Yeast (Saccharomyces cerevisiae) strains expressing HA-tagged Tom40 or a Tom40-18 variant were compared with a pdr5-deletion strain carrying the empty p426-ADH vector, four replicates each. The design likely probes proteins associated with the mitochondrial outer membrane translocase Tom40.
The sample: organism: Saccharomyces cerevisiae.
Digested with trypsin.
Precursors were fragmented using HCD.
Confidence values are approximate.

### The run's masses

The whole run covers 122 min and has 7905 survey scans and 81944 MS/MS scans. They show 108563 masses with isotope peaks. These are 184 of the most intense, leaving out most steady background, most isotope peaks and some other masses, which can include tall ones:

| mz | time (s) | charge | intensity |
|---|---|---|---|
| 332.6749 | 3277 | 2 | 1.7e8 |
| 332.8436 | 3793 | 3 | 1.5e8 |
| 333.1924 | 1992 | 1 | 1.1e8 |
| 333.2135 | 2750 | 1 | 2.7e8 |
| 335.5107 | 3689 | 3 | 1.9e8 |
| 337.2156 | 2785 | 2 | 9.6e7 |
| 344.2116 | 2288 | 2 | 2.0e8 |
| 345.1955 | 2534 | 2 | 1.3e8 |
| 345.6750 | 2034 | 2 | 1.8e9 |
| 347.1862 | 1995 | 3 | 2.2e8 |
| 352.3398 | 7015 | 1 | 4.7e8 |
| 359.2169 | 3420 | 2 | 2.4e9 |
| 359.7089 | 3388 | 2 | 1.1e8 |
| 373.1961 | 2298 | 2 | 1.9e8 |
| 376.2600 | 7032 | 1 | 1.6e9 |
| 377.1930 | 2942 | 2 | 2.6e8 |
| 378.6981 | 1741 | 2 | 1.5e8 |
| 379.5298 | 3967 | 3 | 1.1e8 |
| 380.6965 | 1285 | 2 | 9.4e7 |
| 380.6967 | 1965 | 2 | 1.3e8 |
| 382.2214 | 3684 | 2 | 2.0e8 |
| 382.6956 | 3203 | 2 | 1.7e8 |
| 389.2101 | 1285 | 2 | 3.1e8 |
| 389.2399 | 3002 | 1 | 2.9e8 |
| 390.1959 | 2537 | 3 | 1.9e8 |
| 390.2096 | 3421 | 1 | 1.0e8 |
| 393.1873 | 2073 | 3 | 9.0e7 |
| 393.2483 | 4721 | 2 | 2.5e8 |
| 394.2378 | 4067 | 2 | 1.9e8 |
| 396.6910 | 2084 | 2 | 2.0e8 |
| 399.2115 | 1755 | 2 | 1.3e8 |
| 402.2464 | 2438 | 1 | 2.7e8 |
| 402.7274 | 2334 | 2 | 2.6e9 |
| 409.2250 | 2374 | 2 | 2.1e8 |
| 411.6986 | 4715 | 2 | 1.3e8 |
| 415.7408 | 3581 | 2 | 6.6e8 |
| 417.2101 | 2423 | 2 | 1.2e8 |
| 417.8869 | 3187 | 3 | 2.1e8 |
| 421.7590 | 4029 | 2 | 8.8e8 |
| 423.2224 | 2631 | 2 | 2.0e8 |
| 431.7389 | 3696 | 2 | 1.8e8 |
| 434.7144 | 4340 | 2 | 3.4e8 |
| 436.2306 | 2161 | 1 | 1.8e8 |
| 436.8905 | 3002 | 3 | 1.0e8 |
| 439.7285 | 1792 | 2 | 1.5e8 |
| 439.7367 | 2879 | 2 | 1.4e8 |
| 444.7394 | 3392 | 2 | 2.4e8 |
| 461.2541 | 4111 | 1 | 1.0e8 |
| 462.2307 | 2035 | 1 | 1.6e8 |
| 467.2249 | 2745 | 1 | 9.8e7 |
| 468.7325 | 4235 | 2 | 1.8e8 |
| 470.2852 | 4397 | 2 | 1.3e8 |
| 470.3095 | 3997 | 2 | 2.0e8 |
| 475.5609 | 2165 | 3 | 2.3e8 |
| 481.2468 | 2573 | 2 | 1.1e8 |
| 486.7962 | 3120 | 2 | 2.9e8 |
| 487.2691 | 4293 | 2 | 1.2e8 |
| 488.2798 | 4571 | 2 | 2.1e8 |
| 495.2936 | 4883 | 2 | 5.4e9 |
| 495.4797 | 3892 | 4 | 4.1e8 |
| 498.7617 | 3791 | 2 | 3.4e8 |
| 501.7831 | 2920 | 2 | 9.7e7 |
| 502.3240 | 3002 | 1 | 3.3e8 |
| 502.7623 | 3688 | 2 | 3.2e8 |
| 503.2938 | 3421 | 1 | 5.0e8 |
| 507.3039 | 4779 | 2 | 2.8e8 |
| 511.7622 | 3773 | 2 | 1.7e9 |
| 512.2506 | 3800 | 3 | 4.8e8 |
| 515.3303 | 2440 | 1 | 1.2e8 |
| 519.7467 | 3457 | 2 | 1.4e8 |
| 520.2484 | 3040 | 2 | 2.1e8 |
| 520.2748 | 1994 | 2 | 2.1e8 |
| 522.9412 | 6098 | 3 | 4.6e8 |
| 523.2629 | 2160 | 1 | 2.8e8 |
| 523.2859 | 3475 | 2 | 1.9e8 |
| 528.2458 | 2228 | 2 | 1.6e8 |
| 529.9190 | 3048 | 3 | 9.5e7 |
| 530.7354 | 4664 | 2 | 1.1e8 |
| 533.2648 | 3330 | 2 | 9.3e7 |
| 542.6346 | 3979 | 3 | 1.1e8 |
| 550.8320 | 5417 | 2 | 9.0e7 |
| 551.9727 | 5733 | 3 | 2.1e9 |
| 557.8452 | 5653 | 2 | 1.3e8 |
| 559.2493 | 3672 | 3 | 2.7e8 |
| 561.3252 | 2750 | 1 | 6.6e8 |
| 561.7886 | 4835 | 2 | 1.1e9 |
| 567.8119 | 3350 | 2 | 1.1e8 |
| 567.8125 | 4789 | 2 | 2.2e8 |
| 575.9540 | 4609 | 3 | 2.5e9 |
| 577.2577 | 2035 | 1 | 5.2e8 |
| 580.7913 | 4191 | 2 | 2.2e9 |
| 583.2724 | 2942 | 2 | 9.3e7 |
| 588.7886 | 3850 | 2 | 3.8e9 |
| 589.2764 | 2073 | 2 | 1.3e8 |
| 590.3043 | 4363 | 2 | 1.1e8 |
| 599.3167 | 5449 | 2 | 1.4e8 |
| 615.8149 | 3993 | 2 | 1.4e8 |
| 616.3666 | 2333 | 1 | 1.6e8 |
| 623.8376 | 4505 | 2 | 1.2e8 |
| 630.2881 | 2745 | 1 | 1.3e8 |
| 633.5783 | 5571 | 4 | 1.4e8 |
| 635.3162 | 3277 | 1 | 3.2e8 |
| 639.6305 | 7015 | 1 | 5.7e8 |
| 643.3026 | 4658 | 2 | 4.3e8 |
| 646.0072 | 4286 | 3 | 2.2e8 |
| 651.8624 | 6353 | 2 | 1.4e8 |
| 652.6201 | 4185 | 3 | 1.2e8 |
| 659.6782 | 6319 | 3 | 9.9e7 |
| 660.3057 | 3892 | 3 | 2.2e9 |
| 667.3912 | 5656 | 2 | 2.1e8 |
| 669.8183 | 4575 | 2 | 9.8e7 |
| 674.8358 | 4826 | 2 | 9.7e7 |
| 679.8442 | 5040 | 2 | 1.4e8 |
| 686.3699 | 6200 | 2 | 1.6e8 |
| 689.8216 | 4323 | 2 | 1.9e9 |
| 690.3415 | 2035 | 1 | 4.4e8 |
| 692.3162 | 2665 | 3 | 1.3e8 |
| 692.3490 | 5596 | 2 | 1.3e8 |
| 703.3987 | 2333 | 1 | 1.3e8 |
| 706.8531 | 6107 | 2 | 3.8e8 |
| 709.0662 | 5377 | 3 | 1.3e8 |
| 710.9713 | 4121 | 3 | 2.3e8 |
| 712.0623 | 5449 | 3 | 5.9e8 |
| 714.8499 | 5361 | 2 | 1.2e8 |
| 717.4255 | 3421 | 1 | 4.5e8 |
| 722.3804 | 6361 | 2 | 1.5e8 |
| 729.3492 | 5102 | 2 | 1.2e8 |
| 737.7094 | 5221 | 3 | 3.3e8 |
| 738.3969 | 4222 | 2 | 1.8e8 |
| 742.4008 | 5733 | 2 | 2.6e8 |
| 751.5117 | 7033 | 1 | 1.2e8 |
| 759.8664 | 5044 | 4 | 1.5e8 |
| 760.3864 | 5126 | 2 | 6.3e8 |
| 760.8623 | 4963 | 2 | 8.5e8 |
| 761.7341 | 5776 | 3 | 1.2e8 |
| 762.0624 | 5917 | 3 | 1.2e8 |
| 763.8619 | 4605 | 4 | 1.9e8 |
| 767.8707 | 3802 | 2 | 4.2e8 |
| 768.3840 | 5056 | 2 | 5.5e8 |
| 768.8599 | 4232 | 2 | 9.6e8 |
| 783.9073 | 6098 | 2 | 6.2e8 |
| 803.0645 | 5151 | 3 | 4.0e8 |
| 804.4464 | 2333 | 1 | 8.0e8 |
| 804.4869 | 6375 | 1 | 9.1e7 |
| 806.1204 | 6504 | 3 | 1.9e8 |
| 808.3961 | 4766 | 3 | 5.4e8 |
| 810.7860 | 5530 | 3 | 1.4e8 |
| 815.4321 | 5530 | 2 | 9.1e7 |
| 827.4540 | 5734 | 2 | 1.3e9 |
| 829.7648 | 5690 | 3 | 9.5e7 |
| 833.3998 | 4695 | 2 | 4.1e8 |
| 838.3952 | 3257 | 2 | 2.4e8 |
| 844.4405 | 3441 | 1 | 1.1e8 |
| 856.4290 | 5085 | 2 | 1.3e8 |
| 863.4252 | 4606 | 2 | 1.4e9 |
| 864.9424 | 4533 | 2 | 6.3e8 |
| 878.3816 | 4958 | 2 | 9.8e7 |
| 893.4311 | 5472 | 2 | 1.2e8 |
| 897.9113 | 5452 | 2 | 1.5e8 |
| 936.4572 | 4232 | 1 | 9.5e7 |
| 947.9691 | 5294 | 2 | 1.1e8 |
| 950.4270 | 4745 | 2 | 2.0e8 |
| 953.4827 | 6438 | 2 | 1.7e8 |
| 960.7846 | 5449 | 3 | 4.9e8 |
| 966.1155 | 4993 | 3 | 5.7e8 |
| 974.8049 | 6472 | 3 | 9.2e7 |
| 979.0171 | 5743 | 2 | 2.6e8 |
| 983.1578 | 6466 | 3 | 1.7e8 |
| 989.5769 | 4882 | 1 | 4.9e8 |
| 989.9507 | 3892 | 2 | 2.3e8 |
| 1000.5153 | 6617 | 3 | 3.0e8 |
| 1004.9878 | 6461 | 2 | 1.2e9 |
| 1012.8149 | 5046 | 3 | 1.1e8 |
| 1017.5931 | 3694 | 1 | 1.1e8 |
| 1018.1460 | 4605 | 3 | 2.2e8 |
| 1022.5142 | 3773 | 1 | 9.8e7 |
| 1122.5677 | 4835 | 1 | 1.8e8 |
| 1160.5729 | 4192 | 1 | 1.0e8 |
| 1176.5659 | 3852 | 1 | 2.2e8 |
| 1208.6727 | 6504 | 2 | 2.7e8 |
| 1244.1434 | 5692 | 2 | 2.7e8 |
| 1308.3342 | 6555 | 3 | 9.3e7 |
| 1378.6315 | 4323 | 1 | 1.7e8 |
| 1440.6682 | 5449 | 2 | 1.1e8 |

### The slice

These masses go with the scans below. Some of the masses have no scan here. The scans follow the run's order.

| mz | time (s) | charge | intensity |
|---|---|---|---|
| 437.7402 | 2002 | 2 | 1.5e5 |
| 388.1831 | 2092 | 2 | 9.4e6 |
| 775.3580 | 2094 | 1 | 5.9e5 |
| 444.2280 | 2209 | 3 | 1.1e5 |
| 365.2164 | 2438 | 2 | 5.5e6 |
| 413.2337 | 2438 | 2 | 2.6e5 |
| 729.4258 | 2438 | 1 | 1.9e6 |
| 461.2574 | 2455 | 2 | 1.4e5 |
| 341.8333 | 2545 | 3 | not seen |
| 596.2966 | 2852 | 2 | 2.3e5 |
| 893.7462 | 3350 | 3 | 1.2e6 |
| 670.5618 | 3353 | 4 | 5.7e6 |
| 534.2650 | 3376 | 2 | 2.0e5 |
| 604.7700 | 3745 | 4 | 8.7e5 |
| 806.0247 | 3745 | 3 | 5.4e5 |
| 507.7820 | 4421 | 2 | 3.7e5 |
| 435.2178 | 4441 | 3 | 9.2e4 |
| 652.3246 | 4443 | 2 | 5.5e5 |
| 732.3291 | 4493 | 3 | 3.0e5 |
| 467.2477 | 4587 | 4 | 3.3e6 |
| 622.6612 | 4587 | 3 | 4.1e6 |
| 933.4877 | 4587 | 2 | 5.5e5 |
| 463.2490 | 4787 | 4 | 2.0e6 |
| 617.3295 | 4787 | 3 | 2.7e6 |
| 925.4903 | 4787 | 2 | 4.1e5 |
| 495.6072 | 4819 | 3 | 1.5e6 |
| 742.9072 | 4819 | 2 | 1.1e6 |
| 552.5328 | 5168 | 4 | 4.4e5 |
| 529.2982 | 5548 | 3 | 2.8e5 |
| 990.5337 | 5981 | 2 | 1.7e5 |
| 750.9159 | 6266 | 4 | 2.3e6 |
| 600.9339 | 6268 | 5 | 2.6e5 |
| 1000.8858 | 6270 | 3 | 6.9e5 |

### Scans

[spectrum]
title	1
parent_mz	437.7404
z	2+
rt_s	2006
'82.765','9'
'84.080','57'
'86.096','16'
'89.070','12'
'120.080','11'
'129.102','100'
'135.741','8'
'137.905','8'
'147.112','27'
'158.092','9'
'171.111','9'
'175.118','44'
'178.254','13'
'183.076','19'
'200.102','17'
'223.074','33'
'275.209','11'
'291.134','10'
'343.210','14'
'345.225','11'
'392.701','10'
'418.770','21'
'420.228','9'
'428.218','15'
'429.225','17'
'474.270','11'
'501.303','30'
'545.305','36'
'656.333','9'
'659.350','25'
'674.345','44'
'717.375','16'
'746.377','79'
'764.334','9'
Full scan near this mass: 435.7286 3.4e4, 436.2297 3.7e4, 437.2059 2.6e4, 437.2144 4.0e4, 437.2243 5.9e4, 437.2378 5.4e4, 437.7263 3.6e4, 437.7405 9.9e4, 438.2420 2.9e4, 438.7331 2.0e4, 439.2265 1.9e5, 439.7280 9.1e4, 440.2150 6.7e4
Rank 1: KSNAELGR - near certain, 98%
Annotation: 175.12 y1, 345.23 y3, 474.27 y4, 545.31 y5, 659.35 y6, 746.38 y7, 158.09 y1-NH3, 429.23 precursor-NH3²⁺, 84.08 imm K-NH3, 86.10 imm L/I

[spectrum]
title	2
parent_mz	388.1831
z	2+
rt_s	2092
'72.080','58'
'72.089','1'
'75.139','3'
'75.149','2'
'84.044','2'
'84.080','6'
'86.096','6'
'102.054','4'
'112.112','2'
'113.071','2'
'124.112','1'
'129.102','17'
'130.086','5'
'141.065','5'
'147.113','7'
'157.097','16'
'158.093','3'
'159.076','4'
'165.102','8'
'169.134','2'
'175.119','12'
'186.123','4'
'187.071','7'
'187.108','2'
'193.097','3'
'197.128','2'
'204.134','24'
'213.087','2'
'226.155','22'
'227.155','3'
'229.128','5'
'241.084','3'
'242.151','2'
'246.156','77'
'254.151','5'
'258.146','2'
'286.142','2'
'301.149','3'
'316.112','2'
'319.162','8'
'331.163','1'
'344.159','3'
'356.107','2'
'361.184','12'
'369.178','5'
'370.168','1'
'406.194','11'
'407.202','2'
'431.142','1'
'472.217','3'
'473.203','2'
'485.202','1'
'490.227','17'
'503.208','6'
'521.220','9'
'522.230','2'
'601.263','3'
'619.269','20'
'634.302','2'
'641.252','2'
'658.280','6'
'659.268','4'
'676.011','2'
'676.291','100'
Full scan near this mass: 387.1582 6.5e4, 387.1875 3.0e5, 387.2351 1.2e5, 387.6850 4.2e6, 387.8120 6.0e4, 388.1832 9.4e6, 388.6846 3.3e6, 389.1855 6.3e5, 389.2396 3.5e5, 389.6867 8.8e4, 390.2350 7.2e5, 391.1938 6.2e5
Rank 1: VGEEDAR - near certain, 99%
Annotation: 175.12 y1, 246.16 y2, 361.18 y3, 490.23 y4, 619.27 y5, 676.29 y6, 157.10 b2, 286.14 b3, 158.09 y1-NH3, 229.13 y2-NH3, 344.16 y3-NH3, 472.22 y4-H2O, 473.20 y4-NH3, 601.26 y5-H2O, 658.28 y6-H2O, 659.27 y6-NH3, 129.10 a2, 258.15 a3, 159.08 int GE-CO, 187.07 int GE, 316.11 int GEE, 431.14 int GEED, 72.08 imm V, 84.04 imm E-H2O, 102.05 imm E

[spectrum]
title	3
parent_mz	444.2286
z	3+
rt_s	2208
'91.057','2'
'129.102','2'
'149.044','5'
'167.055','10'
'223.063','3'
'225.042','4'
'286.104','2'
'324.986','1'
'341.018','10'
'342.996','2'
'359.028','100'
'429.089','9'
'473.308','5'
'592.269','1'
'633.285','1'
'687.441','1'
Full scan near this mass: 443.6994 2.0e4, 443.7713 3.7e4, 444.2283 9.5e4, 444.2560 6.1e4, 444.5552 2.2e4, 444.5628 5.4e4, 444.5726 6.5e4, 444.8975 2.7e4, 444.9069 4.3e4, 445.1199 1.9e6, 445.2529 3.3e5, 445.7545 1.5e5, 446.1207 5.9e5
Rank 1: RIANDKDDEVR - toss-up, 60%
Annotation: 633.29 y5

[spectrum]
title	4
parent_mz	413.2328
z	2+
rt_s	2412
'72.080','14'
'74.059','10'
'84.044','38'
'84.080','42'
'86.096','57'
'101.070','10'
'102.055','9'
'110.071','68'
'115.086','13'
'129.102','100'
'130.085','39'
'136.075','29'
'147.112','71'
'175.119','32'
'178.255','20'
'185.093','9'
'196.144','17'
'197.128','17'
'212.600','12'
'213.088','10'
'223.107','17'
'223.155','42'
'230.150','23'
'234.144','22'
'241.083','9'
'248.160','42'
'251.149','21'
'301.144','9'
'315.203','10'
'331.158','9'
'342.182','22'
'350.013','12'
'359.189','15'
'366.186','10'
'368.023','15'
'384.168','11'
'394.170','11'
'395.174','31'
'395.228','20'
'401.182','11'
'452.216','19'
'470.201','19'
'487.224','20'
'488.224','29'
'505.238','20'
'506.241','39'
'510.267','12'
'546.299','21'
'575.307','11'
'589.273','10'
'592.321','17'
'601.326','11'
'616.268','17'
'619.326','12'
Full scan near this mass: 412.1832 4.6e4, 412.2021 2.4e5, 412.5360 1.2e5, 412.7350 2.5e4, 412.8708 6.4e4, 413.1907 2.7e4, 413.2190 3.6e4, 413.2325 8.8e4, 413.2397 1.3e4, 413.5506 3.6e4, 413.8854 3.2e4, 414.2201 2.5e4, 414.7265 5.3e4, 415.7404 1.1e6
Rank 1: unknown

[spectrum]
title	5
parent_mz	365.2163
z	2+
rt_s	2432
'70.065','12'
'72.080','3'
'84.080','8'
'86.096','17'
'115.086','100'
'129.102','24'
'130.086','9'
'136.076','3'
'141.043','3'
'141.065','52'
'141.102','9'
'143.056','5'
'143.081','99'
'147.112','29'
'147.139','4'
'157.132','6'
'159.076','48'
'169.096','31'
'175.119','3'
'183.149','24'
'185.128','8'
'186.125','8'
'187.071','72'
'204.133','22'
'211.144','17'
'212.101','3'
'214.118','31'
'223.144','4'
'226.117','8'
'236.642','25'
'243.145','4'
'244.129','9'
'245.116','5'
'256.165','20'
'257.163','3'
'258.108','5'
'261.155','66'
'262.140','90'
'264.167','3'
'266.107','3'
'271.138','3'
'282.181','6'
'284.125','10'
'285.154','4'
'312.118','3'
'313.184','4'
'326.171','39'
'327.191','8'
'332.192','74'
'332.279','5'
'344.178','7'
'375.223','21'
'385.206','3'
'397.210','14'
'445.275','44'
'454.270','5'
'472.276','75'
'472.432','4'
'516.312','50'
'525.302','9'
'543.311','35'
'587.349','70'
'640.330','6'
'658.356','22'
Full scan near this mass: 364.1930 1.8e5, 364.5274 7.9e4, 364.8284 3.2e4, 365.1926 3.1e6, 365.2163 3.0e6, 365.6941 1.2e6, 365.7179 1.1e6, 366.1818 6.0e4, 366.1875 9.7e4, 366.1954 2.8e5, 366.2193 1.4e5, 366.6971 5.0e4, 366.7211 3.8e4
Rank 1: AAAALAGGK - near certain, 99%
Annotation: 147.11 y1, 204.13 y2, 261.16 y3, 332.19 y4, 445.28 y5, 223.14 y5²⁺, 516.31 y6, 587.35 y7, 143.08 b2, 214.12 b3, 285.15 b4, 129.10 y1-H2O, 130.09 y1-NH3, 243.15 y3-H2O, 244.13 y3-NH3, 115.09 a2, 186.13 a3, 157.13 int AL-CO, 185.13 int AL, 256.17 int AAL, 313.18 int ALAG, 84.08 imm K-NH3, 86.10 imm L/I

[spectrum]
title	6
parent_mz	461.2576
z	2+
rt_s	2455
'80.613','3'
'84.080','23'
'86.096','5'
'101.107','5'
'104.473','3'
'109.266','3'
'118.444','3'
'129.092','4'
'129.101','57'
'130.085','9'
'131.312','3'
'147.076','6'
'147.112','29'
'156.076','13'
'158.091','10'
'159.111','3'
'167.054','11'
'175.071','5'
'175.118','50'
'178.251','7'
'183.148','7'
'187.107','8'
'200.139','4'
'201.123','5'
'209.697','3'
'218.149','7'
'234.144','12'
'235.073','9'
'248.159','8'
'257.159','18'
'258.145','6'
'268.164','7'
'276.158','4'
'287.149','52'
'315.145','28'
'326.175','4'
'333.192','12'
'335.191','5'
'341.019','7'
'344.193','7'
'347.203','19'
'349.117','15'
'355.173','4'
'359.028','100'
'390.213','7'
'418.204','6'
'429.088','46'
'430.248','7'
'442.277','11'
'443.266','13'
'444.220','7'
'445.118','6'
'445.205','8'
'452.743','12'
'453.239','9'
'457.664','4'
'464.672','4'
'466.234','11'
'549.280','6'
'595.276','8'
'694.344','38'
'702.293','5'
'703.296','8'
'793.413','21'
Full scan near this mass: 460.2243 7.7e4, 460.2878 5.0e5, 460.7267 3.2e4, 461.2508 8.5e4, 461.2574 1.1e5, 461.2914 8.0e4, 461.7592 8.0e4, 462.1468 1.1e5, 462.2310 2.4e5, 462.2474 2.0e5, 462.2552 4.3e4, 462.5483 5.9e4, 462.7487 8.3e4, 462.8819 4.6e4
Rank 1: KVVEMSTK - near certain, 99%
Annotation: 147.11 y1, 248.16 y2, 335.19 y3, 466.23 y4, 595.28 y5, 694.34 y6, 793.41 y7, 129.10 y1-H2O, 130.09 y1-NH3, 101.11 a1, 452.74 precursor-NH3²⁺, 84.08 imm K-NH3

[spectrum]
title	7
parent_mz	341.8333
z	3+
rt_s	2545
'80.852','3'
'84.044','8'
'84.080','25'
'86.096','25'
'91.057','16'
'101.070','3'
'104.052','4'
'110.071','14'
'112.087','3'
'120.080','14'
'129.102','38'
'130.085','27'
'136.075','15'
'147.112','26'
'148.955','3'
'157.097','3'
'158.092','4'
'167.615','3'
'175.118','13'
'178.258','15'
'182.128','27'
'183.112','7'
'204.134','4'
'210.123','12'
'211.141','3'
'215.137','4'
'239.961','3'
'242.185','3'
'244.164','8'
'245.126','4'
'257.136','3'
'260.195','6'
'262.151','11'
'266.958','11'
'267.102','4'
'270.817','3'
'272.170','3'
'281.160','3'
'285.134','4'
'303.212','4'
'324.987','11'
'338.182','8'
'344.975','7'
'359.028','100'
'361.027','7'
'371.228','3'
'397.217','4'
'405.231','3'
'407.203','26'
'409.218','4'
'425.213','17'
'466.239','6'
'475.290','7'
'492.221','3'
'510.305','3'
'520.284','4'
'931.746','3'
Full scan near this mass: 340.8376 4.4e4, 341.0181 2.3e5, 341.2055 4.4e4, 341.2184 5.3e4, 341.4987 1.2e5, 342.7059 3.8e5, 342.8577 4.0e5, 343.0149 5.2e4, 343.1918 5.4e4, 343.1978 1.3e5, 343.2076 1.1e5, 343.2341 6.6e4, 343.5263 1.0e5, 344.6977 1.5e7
Rank 1: KDDAQGFSR - very likely, 90%
Annotation: 175.12 y1, 262.15 y2, 409.22 y3, 466.24 y4, 158.09 y1-NH3, 245.13 y2-NH3, 84.04 imm Q-NH3, 84.08 imm K-NH3, 101.07 imm Q, 112.09 imm R-NH3, 120.08 imm F

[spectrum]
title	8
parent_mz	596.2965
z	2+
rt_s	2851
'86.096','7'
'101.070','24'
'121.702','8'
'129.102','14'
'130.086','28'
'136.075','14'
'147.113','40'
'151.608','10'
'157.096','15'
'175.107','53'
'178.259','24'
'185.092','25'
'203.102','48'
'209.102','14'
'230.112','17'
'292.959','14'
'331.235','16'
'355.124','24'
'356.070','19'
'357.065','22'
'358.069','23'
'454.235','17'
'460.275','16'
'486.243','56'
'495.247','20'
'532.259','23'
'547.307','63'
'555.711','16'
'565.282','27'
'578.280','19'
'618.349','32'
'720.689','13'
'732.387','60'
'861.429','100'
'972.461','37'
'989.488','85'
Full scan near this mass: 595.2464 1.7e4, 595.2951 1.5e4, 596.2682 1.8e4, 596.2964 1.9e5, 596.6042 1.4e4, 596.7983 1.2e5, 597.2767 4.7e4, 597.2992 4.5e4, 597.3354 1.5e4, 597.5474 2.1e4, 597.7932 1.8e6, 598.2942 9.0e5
Rank 1: TTQENASEAIK - near certain, 99%
Annotation: 147.11 y1, 331.24 y3, 460.28 y4, 547.31 y5, 618.35 y6, 732.39 y7, 861.43 y8, 989.49 y9, 495.25 y9²⁺, 203.10 b2, 129.10 y1-H2O, 130.09 y1-NH3, 972.46 y9-NH3, 486.24 y9-H2O²⁺, 185.09 b2-H2O, 175.11 a2, 230.11 int TQ, 86.10 imm L/I, 101.07 imm Q

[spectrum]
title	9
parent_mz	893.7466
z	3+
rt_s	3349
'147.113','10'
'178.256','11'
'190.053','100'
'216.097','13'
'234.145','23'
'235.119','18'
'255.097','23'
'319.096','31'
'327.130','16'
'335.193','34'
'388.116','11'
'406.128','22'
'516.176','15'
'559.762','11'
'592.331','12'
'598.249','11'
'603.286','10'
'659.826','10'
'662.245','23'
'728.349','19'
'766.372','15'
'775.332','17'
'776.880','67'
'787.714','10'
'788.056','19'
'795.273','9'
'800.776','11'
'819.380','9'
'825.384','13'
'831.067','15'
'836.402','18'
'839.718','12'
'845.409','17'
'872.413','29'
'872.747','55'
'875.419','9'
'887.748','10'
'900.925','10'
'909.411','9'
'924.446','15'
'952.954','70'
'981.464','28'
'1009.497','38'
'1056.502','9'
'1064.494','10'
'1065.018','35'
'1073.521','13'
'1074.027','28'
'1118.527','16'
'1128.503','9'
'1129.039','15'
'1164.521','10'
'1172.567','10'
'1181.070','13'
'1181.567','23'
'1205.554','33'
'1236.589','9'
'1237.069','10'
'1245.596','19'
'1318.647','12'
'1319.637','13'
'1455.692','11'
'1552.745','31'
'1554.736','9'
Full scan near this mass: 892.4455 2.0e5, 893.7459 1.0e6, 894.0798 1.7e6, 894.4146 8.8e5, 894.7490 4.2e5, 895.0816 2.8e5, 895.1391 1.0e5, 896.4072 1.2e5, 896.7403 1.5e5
Rank 1: [+42.0106]-M[+15.9949]ESQQLSQHPHISHGSAC[+71.0371]ASVTSK - very likely, 90%
Annotation: 147.11 y1, 234.15 y2, 335.19 y3, 592.33 y6, 766.37 y7, 924.45 y9, 981.46 y10, 1118.53 y11, 559.76 y11²⁺, 1205.55 y12, 603.29 y12²⁺, 1318.65 y13, 659.83 y13²⁺, 1455.69 y14, 728.35 y14²⁺, 1552.75 y15, 776.88 y15²⁺, 845.41 y16²⁺, 952.95 y18²⁺, 1009.50 y19²⁺, 1073.52 y20²⁺, 1181.07 y22²⁺, 787.71 y22³⁺, 1245.60 y23²⁺, 190.05 b1, 319.10 b2, 406.13 b3, 662.25 b5, 775.33 b6, 836.40 y16-H2O²⁺, 900.93 y17-NH3²⁺, 1065.02 y20-NH3²⁺, 1129.04 y21-NH3²⁺, 1172.57 y22-NH3²⁺, 1236.59 y23-H2O²⁺, 1237.07 y23-NH3²⁺, 255.10 b2-CH4SO, 388.12 b3-H2O, 516.18 b4-H2O, 598.25 b5-CH4SO, 1164.52 b21-NH3²⁺, 872.41 precursor-CH4SO³⁺, 887.75 precursor-H2O³⁺, 216.10 int SQ, 235.12 int HP, 872.75 precursor-CH4SO³⁺+i, 1074.03 y20²⁺+i, 1181.57 y22²⁺+i

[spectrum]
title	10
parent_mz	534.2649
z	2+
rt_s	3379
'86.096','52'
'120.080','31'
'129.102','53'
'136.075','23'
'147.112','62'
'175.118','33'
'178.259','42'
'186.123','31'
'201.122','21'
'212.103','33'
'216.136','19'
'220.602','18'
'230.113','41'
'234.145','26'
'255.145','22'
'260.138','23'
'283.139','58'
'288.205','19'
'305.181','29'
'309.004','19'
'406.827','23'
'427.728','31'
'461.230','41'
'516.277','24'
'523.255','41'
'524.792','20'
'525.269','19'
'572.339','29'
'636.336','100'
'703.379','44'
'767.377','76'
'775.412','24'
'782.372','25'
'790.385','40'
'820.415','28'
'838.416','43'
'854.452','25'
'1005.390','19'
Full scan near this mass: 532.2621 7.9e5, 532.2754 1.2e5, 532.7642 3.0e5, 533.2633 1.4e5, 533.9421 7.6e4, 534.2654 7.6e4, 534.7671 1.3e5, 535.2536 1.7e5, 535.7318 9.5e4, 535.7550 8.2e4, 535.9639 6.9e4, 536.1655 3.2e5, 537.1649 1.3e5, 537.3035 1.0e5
Rank 1: AGTAMLAM[Oxidation]SAK - near certain, 99%
Annotation: 147.11 y1, 305.18 y3, 523.26 y5, 636.34 y6, 767.38 y7, 838.42 y8, 230.11 b3, 129.10 y1-H2O, 201.12 y2-NH3, 572.34 y6-CH4SO, 703.38 y7-CH4SO, 461.23 y9-H2O²⁺, 212.10 b3-H2O, 283.14 b4-H2O, 86.10 imm L/I

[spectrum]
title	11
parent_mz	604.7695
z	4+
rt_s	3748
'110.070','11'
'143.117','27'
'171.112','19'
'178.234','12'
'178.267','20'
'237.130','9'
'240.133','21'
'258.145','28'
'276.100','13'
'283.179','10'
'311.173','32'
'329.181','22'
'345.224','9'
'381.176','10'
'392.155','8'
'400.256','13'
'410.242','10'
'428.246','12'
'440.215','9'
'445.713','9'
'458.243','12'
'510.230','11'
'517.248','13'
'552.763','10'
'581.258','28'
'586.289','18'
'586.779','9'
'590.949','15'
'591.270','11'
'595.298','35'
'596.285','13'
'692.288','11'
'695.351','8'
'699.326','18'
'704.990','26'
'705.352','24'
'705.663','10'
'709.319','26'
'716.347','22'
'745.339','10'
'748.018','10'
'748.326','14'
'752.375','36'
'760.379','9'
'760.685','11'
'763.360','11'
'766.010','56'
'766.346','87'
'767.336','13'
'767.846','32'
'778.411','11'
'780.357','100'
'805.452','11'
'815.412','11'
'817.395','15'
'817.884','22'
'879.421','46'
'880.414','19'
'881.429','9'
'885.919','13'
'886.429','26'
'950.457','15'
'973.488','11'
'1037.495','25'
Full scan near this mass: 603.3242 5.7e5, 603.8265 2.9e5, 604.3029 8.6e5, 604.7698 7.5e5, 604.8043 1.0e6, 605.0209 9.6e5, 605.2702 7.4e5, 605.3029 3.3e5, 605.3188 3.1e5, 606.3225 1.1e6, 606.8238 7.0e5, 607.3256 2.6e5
Rank 1: C[+71.0371]EENVHVSEDVAGSHGSFTNAR - very likely, 85%
Annotation: 695.35 y6, 752.38 y7, 517.25 y10²⁺, 552.76 y11²⁺, 440.22 y13³⁺, 767.85 y15²⁺, 817.40 y16²⁺, 885.92 y17²⁺, 590.95 y17³⁺, 704.99 y20³⁺, 748.02 y21³⁺, 392.16 b6²⁺, 692.29 b12²⁺, 276.10 a2, 110.07 imm H, 886.43 y17²⁺+i

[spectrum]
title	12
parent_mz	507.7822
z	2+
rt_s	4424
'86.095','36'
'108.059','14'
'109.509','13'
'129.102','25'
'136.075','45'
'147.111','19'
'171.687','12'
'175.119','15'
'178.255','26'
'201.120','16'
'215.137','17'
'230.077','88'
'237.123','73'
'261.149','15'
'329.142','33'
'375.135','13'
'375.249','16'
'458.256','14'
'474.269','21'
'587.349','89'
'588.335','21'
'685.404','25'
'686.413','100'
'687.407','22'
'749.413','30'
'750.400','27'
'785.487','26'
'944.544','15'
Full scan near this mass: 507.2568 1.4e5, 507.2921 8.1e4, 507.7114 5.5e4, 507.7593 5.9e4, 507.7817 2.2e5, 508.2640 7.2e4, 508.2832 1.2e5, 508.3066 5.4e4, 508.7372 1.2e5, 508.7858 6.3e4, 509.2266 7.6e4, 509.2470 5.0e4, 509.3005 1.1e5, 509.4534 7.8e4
Rank 1: DNVVILEGR - near certain, 99%
Annotation: 175.12 y1, 474.27 y4, 587.35 y5, 686.41 y6, 785.49 y7, 230.08 b2, 329.14 b3, 86.10 imm L/I

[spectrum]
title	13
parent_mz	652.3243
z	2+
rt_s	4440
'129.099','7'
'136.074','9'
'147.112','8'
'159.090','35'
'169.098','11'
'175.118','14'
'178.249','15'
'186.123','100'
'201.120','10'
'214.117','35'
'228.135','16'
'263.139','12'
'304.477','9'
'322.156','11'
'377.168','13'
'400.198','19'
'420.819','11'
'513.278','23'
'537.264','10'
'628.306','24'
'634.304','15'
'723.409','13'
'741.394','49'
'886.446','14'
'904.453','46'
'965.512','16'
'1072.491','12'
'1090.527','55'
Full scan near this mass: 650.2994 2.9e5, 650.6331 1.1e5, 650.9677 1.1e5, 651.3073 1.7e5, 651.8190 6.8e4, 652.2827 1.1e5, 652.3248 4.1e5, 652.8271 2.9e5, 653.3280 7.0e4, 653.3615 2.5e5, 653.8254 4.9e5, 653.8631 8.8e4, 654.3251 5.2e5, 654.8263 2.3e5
Rank 1: NVWYIDGAHTK - near certain, 99%
Annotation: 147.11 y1, 513.28 y5, 628.31 y6, 741.39 y7, 904.45 y8, 1090.53 y9, 214.12 b2, 400.20 b3, 886.45 y8-H2O, 537.26 y9-NH3²⁺, 186.12 a2, 136.07 imm Y, 159.09 imm W

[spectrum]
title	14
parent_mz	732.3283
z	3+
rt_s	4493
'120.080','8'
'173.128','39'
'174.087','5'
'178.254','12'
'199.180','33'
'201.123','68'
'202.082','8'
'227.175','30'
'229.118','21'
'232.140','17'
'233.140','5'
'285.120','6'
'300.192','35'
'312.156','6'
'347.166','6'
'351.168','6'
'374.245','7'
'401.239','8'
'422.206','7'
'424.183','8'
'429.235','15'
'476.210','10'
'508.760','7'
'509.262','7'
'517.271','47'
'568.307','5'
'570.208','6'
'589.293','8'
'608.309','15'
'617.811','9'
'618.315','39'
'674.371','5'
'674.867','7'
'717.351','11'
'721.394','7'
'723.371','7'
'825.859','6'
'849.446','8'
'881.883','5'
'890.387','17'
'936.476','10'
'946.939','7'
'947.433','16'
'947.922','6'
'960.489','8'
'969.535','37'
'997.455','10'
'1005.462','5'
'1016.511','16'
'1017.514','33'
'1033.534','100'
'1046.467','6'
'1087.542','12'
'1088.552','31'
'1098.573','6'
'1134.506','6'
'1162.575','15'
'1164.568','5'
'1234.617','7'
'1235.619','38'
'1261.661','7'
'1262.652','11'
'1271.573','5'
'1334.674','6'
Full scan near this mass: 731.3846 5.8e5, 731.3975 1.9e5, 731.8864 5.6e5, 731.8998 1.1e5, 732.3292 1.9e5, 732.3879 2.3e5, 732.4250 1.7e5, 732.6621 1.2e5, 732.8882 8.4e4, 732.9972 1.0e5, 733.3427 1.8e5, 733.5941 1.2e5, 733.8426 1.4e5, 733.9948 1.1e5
Rank 1: NSTIEMTFHESQEFHETK - very likely, 90%
Annotation: 1005.46 y8, 1134.51 y9, 1271.57 y10, 825.86 y13²⁺, 890.39 y14²⁺, 946.94 y15²⁺, 997.46 y16²⁺, 202.08 b2, 881.88 y14-NH3²⁺, 285.12 b3-H2O, 174.09 a2, 120.08 imm F

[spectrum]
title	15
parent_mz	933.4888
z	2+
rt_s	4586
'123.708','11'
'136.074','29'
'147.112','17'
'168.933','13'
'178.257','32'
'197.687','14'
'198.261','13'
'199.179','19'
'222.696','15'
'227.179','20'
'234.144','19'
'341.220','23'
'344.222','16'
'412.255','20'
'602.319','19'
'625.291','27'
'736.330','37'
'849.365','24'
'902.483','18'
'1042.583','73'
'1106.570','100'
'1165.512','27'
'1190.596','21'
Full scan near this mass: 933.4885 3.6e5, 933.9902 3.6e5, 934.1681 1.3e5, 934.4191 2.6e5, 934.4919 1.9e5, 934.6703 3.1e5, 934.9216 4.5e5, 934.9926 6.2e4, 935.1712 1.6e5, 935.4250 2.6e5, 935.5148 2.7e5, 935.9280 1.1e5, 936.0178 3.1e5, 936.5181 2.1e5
Rank 1: LLNASNFPAITVHGHM[Oxidation]K - very likely, 90%
Annotation: 147.11 y1, 625.29 y5, 1106.57 y10, 227.18 b2, 341.22 b3, 412.26 b4, 1042.58 y10-CH4SO, 199.18 a2

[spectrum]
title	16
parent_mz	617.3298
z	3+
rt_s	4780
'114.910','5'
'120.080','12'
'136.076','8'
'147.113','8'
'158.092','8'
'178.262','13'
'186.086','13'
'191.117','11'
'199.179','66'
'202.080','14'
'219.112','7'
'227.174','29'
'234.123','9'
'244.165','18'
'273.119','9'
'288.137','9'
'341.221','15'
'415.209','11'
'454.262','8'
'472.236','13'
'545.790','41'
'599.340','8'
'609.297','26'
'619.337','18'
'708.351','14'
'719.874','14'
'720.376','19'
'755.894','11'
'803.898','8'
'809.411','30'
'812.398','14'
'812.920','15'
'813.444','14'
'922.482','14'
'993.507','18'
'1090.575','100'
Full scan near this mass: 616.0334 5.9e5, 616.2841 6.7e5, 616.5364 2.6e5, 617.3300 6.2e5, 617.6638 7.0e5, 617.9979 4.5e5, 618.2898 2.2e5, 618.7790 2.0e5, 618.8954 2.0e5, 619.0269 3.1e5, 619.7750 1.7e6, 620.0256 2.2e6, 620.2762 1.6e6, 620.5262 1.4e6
Against scan 15, the neutral mass is about 16.00 Da lighter. Recurring here: scan 15's b2, b3 and y1. Moved by the same mass: that scan's y5 to 609.30, y10 to 1090.58.
Rank 1: LLNASNFPAITVHGHMK - near certain, 99%
Annotation: 147.11 y1, 415.21 y3, 472.24 y4, 609.30 y5, 708.35 y6, 809.41 y7, 922.48 y8, 1090.58 y10, 545.79 y10²⁺, 619.34 y11²⁺, 719.87 y13²⁺, 812.40 y15²⁺, 227.17 b2, 341.22 b3, 803.90 y15-NH3²⁺, 199.18 a2, 158.09 int NA-CO, 186.09 int NA, 202.08 int SN, 273.12 int NAS, 120.08 imm F, 720.38 y13²⁺+i

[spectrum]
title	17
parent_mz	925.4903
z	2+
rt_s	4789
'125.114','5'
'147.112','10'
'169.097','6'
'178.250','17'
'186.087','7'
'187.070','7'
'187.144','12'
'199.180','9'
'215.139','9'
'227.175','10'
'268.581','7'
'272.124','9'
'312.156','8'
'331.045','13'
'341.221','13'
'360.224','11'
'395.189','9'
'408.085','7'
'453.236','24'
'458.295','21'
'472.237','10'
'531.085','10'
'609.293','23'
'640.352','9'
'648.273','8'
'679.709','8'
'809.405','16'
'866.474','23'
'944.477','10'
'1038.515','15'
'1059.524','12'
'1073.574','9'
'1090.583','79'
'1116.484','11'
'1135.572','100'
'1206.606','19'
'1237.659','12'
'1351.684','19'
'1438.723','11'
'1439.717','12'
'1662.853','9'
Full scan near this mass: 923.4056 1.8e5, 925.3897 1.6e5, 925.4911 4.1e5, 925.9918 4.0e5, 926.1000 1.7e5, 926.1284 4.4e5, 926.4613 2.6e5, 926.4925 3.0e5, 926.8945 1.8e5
Same neutral mass as scan 16, at another charge and at about the same time. Shared peaks include scan 16's b2, b3, y1, y4, y5, y7 and y10.
Rank 1: LLNASNFPAITVHGHMK - near certain, 99%
Annotation: 147.11 y1, 472.24 y4, 609.29 y5, 809.41 y7, 1090.58 y10, 1237.66 y11, 1351.68 y12, 1438.72 y13, 227.18 b2, 341.22 b3, 453.24 y8-NH3²⁺, 1073.57 y10-NH3, 199.18 a2, 1439.72 y13+i

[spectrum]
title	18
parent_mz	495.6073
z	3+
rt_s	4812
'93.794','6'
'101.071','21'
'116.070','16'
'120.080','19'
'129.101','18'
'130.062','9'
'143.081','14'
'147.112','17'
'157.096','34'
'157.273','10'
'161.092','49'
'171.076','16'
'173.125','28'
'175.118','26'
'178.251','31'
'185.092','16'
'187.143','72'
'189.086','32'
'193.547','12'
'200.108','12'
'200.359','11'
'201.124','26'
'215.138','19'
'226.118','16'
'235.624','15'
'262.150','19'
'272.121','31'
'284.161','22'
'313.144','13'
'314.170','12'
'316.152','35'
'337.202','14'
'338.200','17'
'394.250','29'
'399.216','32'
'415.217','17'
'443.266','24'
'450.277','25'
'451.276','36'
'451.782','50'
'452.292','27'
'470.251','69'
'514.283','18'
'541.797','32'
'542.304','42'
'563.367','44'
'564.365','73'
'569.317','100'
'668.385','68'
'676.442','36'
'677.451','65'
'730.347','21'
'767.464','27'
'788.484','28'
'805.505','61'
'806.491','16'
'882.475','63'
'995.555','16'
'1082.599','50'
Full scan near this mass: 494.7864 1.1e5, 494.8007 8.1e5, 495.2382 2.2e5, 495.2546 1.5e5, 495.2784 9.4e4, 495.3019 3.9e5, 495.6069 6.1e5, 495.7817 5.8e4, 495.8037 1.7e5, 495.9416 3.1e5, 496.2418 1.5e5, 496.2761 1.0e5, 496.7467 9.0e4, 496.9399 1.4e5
Rank 1: TSTISLDVVVAHSR - near certain, 99%
Annotation: 175.12 y1, 262.15 y2, 399.22 y3, 200.11 y3²⁺, 470.25 y4, 235.62 y4²⁺, 569.32 y5, 668.39 y6, 767.46 y7, 882.48 y8, 995.56 y9, 1082.60 y10, 541.80 y10²⁺, 189.09 b2, 171.08 b2-H2O, 272.12 b3-H2O, 161.09 a2, 314.17 int DVV, 316.15 int SLD, 415.22 int SLDV

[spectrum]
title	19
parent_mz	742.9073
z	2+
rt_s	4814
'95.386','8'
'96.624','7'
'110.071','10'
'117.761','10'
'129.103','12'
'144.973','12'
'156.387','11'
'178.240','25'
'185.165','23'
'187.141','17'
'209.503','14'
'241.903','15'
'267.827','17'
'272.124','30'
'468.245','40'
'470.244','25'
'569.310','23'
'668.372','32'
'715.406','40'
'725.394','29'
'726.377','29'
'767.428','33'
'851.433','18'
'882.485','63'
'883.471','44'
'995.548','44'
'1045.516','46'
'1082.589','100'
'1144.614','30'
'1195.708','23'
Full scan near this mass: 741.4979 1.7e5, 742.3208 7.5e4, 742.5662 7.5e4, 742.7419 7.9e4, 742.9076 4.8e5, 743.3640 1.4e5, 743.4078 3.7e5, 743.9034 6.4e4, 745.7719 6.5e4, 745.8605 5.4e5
Same neutral mass as scan 18, at another charge and at about the same time. Shared peaks include scan 18's y4, y5, y6, y8, y9 and y10.
Rank 1: TSTISLDVVVAHSR - very likely, 90%
Annotation: 470.24 y4, 569.31 y5, 668.37 y6, 882.49 y8, 995.55 y9, 1082.59 y10, 272.12 b3-H2O, 110.07 imm H

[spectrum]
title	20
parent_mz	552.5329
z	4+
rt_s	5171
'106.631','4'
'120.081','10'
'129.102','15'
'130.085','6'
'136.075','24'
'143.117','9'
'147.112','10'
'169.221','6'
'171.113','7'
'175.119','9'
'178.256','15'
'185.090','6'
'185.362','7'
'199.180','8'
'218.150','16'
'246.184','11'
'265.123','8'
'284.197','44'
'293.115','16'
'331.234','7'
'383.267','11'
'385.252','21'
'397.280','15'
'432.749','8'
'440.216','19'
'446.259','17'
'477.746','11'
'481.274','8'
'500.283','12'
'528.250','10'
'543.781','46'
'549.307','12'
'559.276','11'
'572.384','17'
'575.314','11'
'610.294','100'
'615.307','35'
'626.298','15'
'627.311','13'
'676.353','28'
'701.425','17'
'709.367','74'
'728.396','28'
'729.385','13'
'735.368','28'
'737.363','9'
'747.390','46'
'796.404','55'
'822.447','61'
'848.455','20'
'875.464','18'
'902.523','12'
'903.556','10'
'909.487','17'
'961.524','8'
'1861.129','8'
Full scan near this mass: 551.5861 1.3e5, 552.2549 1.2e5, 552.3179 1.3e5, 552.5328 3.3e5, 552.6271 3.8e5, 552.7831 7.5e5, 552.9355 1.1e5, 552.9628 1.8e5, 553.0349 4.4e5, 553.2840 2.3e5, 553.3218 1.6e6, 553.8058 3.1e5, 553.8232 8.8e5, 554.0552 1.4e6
Rank 1: KFHDLQNAYEILSDETKR - very likely, 90%
Annotation: 175.12 y1, 735.37 y6, 848.46 y7, 961.52 y8, 481.27 y8²⁺, 627.31 y10²⁺, 528.25 b4, 477.75 b8²⁺, 559.28 b9²⁺, 120.08 imm F, 136.08 imm Y
Looks chimeric with: M[Oxidation]HLIDLGIATEAEVK, 3+, precursor 552.63. Ions: 147.11 y1, 246.18 y2, 446.26 y4, 626.30 b5, 676.35 y6, 747.39 y7, 796.40 b7, 909.49 b8

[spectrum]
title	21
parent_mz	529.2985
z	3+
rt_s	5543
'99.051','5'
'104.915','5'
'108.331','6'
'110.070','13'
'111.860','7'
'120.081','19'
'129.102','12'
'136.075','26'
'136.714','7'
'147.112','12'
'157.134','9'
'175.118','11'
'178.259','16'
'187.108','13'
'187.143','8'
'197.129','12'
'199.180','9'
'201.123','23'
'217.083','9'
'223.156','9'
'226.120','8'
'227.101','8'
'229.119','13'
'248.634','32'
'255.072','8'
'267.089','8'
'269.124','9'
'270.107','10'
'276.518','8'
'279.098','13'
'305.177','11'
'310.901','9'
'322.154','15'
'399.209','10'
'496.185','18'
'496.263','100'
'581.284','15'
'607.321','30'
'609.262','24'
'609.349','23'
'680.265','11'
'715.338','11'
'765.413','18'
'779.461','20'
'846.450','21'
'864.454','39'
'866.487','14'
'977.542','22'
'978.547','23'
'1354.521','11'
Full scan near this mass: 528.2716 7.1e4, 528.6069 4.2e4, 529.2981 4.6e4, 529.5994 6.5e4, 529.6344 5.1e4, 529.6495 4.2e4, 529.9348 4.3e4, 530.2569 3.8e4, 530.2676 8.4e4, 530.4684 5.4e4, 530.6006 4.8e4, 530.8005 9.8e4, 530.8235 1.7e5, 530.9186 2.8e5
Rank 1: HLIQDLSGLLPHSR - near certain, 99%
Annotation: 175.12 y1, 399.21 y3, 496.26 y4, 248.63 y4²⁺, 609.35 y5, 305.18 y5²⁺, 779.46 y7, 866.49 y8, 607.32 b5, 864.45 b8, 977.54 b9, 846.45 b8-H2O, 223.16 a2, 201.12 int LS, 229.12 int DL, 322.15 int PHS, 110.07 imm H, 978.55 b9+i

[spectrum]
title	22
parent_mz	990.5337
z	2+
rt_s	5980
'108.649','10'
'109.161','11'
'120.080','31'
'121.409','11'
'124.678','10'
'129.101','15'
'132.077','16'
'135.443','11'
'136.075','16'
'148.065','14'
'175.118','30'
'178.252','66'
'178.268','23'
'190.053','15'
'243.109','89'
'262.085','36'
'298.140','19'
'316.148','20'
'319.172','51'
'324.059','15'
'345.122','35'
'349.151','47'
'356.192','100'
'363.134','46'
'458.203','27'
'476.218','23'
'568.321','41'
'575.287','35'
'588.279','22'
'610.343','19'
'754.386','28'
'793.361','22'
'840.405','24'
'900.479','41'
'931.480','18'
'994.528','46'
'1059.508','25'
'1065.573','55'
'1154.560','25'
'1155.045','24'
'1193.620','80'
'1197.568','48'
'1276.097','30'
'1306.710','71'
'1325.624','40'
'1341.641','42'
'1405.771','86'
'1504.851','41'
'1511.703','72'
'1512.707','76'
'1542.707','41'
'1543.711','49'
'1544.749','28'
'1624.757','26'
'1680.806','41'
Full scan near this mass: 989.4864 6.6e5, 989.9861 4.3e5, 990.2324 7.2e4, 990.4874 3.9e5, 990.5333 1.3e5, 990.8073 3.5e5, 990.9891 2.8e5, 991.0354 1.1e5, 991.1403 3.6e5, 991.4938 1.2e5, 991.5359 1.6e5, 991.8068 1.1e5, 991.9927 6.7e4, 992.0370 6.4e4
Rank 1: M[Oxidation]NTLVVIQASQGLATYVR - near certain, 99%
Annotation: 175.12 y1, 994.53 y9, 1065.57 y10, 1193.62 y11, 1306.71 y12, 1405.77 y13, 1504.85 y14, 262.09 b2, 363.13 b3, 476.22 b4, 575.29 b5, 345.12 b3-H2O, 458.20 b4-H2O, 136.08 imm Y

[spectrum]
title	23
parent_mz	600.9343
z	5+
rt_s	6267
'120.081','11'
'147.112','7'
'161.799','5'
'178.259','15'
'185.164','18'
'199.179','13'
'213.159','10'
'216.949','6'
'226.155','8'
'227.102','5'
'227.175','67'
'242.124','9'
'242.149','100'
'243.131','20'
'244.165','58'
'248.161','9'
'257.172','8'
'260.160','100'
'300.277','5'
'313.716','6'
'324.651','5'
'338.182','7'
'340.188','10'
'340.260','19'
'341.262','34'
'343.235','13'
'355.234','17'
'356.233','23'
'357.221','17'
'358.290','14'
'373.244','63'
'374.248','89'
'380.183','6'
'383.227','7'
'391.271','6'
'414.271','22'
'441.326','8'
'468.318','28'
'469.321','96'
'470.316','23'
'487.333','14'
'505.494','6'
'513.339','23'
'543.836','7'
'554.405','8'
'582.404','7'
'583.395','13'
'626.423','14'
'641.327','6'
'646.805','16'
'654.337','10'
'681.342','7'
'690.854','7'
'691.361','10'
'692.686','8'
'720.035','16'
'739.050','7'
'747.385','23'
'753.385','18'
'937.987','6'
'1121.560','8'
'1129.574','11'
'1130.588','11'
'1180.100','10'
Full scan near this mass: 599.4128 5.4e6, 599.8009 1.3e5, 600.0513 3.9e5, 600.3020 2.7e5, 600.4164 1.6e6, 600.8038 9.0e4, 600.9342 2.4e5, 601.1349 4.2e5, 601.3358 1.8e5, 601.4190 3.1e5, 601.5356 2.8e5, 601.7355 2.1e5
Rank 1: SLHDIVKPEDFVLNSEHLTTVLVAVPK - very likely, 90%
Annotation: 147.11 y1, 244.17 y2, 343.24 y3, 414.27 y4, 513.34 y5, 257.17 y5²⁺, 626.42 y6, 313.72 y6²⁺, 338.18 b3, 641.33 b11²⁺, 690.85 b12²⁺, 654.34 b17³⁺, 226.16 y2-H2O, 1129.57 b20-H2O²⁺, 120.08 imm F, 691.36 b12²⁺+i

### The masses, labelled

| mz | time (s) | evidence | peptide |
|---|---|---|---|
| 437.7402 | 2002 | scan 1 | KSNAELGR |
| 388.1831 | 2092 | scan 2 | VGEEDAR |
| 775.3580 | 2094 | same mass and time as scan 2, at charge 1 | VGEEDAR |
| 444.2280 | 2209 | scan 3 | RIANDKDDEVR (uncertain) |
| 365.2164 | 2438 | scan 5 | AAAALAGGK |
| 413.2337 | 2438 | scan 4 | unknown |
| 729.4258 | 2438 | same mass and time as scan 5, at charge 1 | AAAALAGGK |
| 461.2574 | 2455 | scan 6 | KVVEMSTK |
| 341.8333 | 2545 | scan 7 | KDDAQGFSR |
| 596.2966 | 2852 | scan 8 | TTQENASEAIK |
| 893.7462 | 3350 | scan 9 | [+42.0106]-M[+15.9949]ESQQLSQHPHISHGSAC[+71.0371]ASVTSK |
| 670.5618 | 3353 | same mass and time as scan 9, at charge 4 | [+42.0106]-M[+15.9949]ESQQLSQHPHISHGSAC[+71.0371]ASVTSK |
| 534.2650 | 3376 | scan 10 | AGTAMLAM[Oxidation]SAK |
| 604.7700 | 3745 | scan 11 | C[+71.0371]EENVHVSEDVAGSHGSFTNAR |
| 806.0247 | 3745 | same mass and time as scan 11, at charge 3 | C[+71.0371]EENVHVSEDVAGSHGSFTNAR |
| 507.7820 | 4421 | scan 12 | DNVVILEGR |
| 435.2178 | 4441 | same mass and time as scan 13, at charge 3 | NVWYIDGAHTK |
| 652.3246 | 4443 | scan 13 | NVWYIDGAHTK |
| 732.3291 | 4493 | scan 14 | NSTIEMTFHESQEFHETK |
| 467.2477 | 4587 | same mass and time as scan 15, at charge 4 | LLNASNFPAITVHGHM[Oxidation]K |
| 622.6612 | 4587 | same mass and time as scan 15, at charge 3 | LLNASNFPAITVHGHM[Oxidation]K |
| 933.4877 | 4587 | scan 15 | LLNASNFPAITVHGHM[Oxidation]K |
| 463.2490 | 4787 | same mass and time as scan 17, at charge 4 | LLNASNFPAITVHGHMK |
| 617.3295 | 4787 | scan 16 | LLNASNFPAITVHGHMK |
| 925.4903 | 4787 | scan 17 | LLNASNFPAITVHGHMK |
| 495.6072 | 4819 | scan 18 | TSTISLDVVVAHSR |
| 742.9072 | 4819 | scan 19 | TSTISLDVVVAHSR |
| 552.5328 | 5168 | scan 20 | KFHDLQNAYEILSDETKR |
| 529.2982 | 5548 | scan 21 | HLIQDLSGLLPHSR |
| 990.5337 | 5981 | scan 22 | M[Oxidation]NTLVVIQASQGLATYVR |
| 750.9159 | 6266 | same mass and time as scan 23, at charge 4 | SLHDIVKPEDFVLNSEHLTTVLVAVPK |
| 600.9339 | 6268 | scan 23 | SLHDIVKPEDFVLNSEHLTTVLVAVPK |
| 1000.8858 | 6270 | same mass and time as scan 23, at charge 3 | SLHDIVKPEDFVLNSEHLTTVLVAVPK |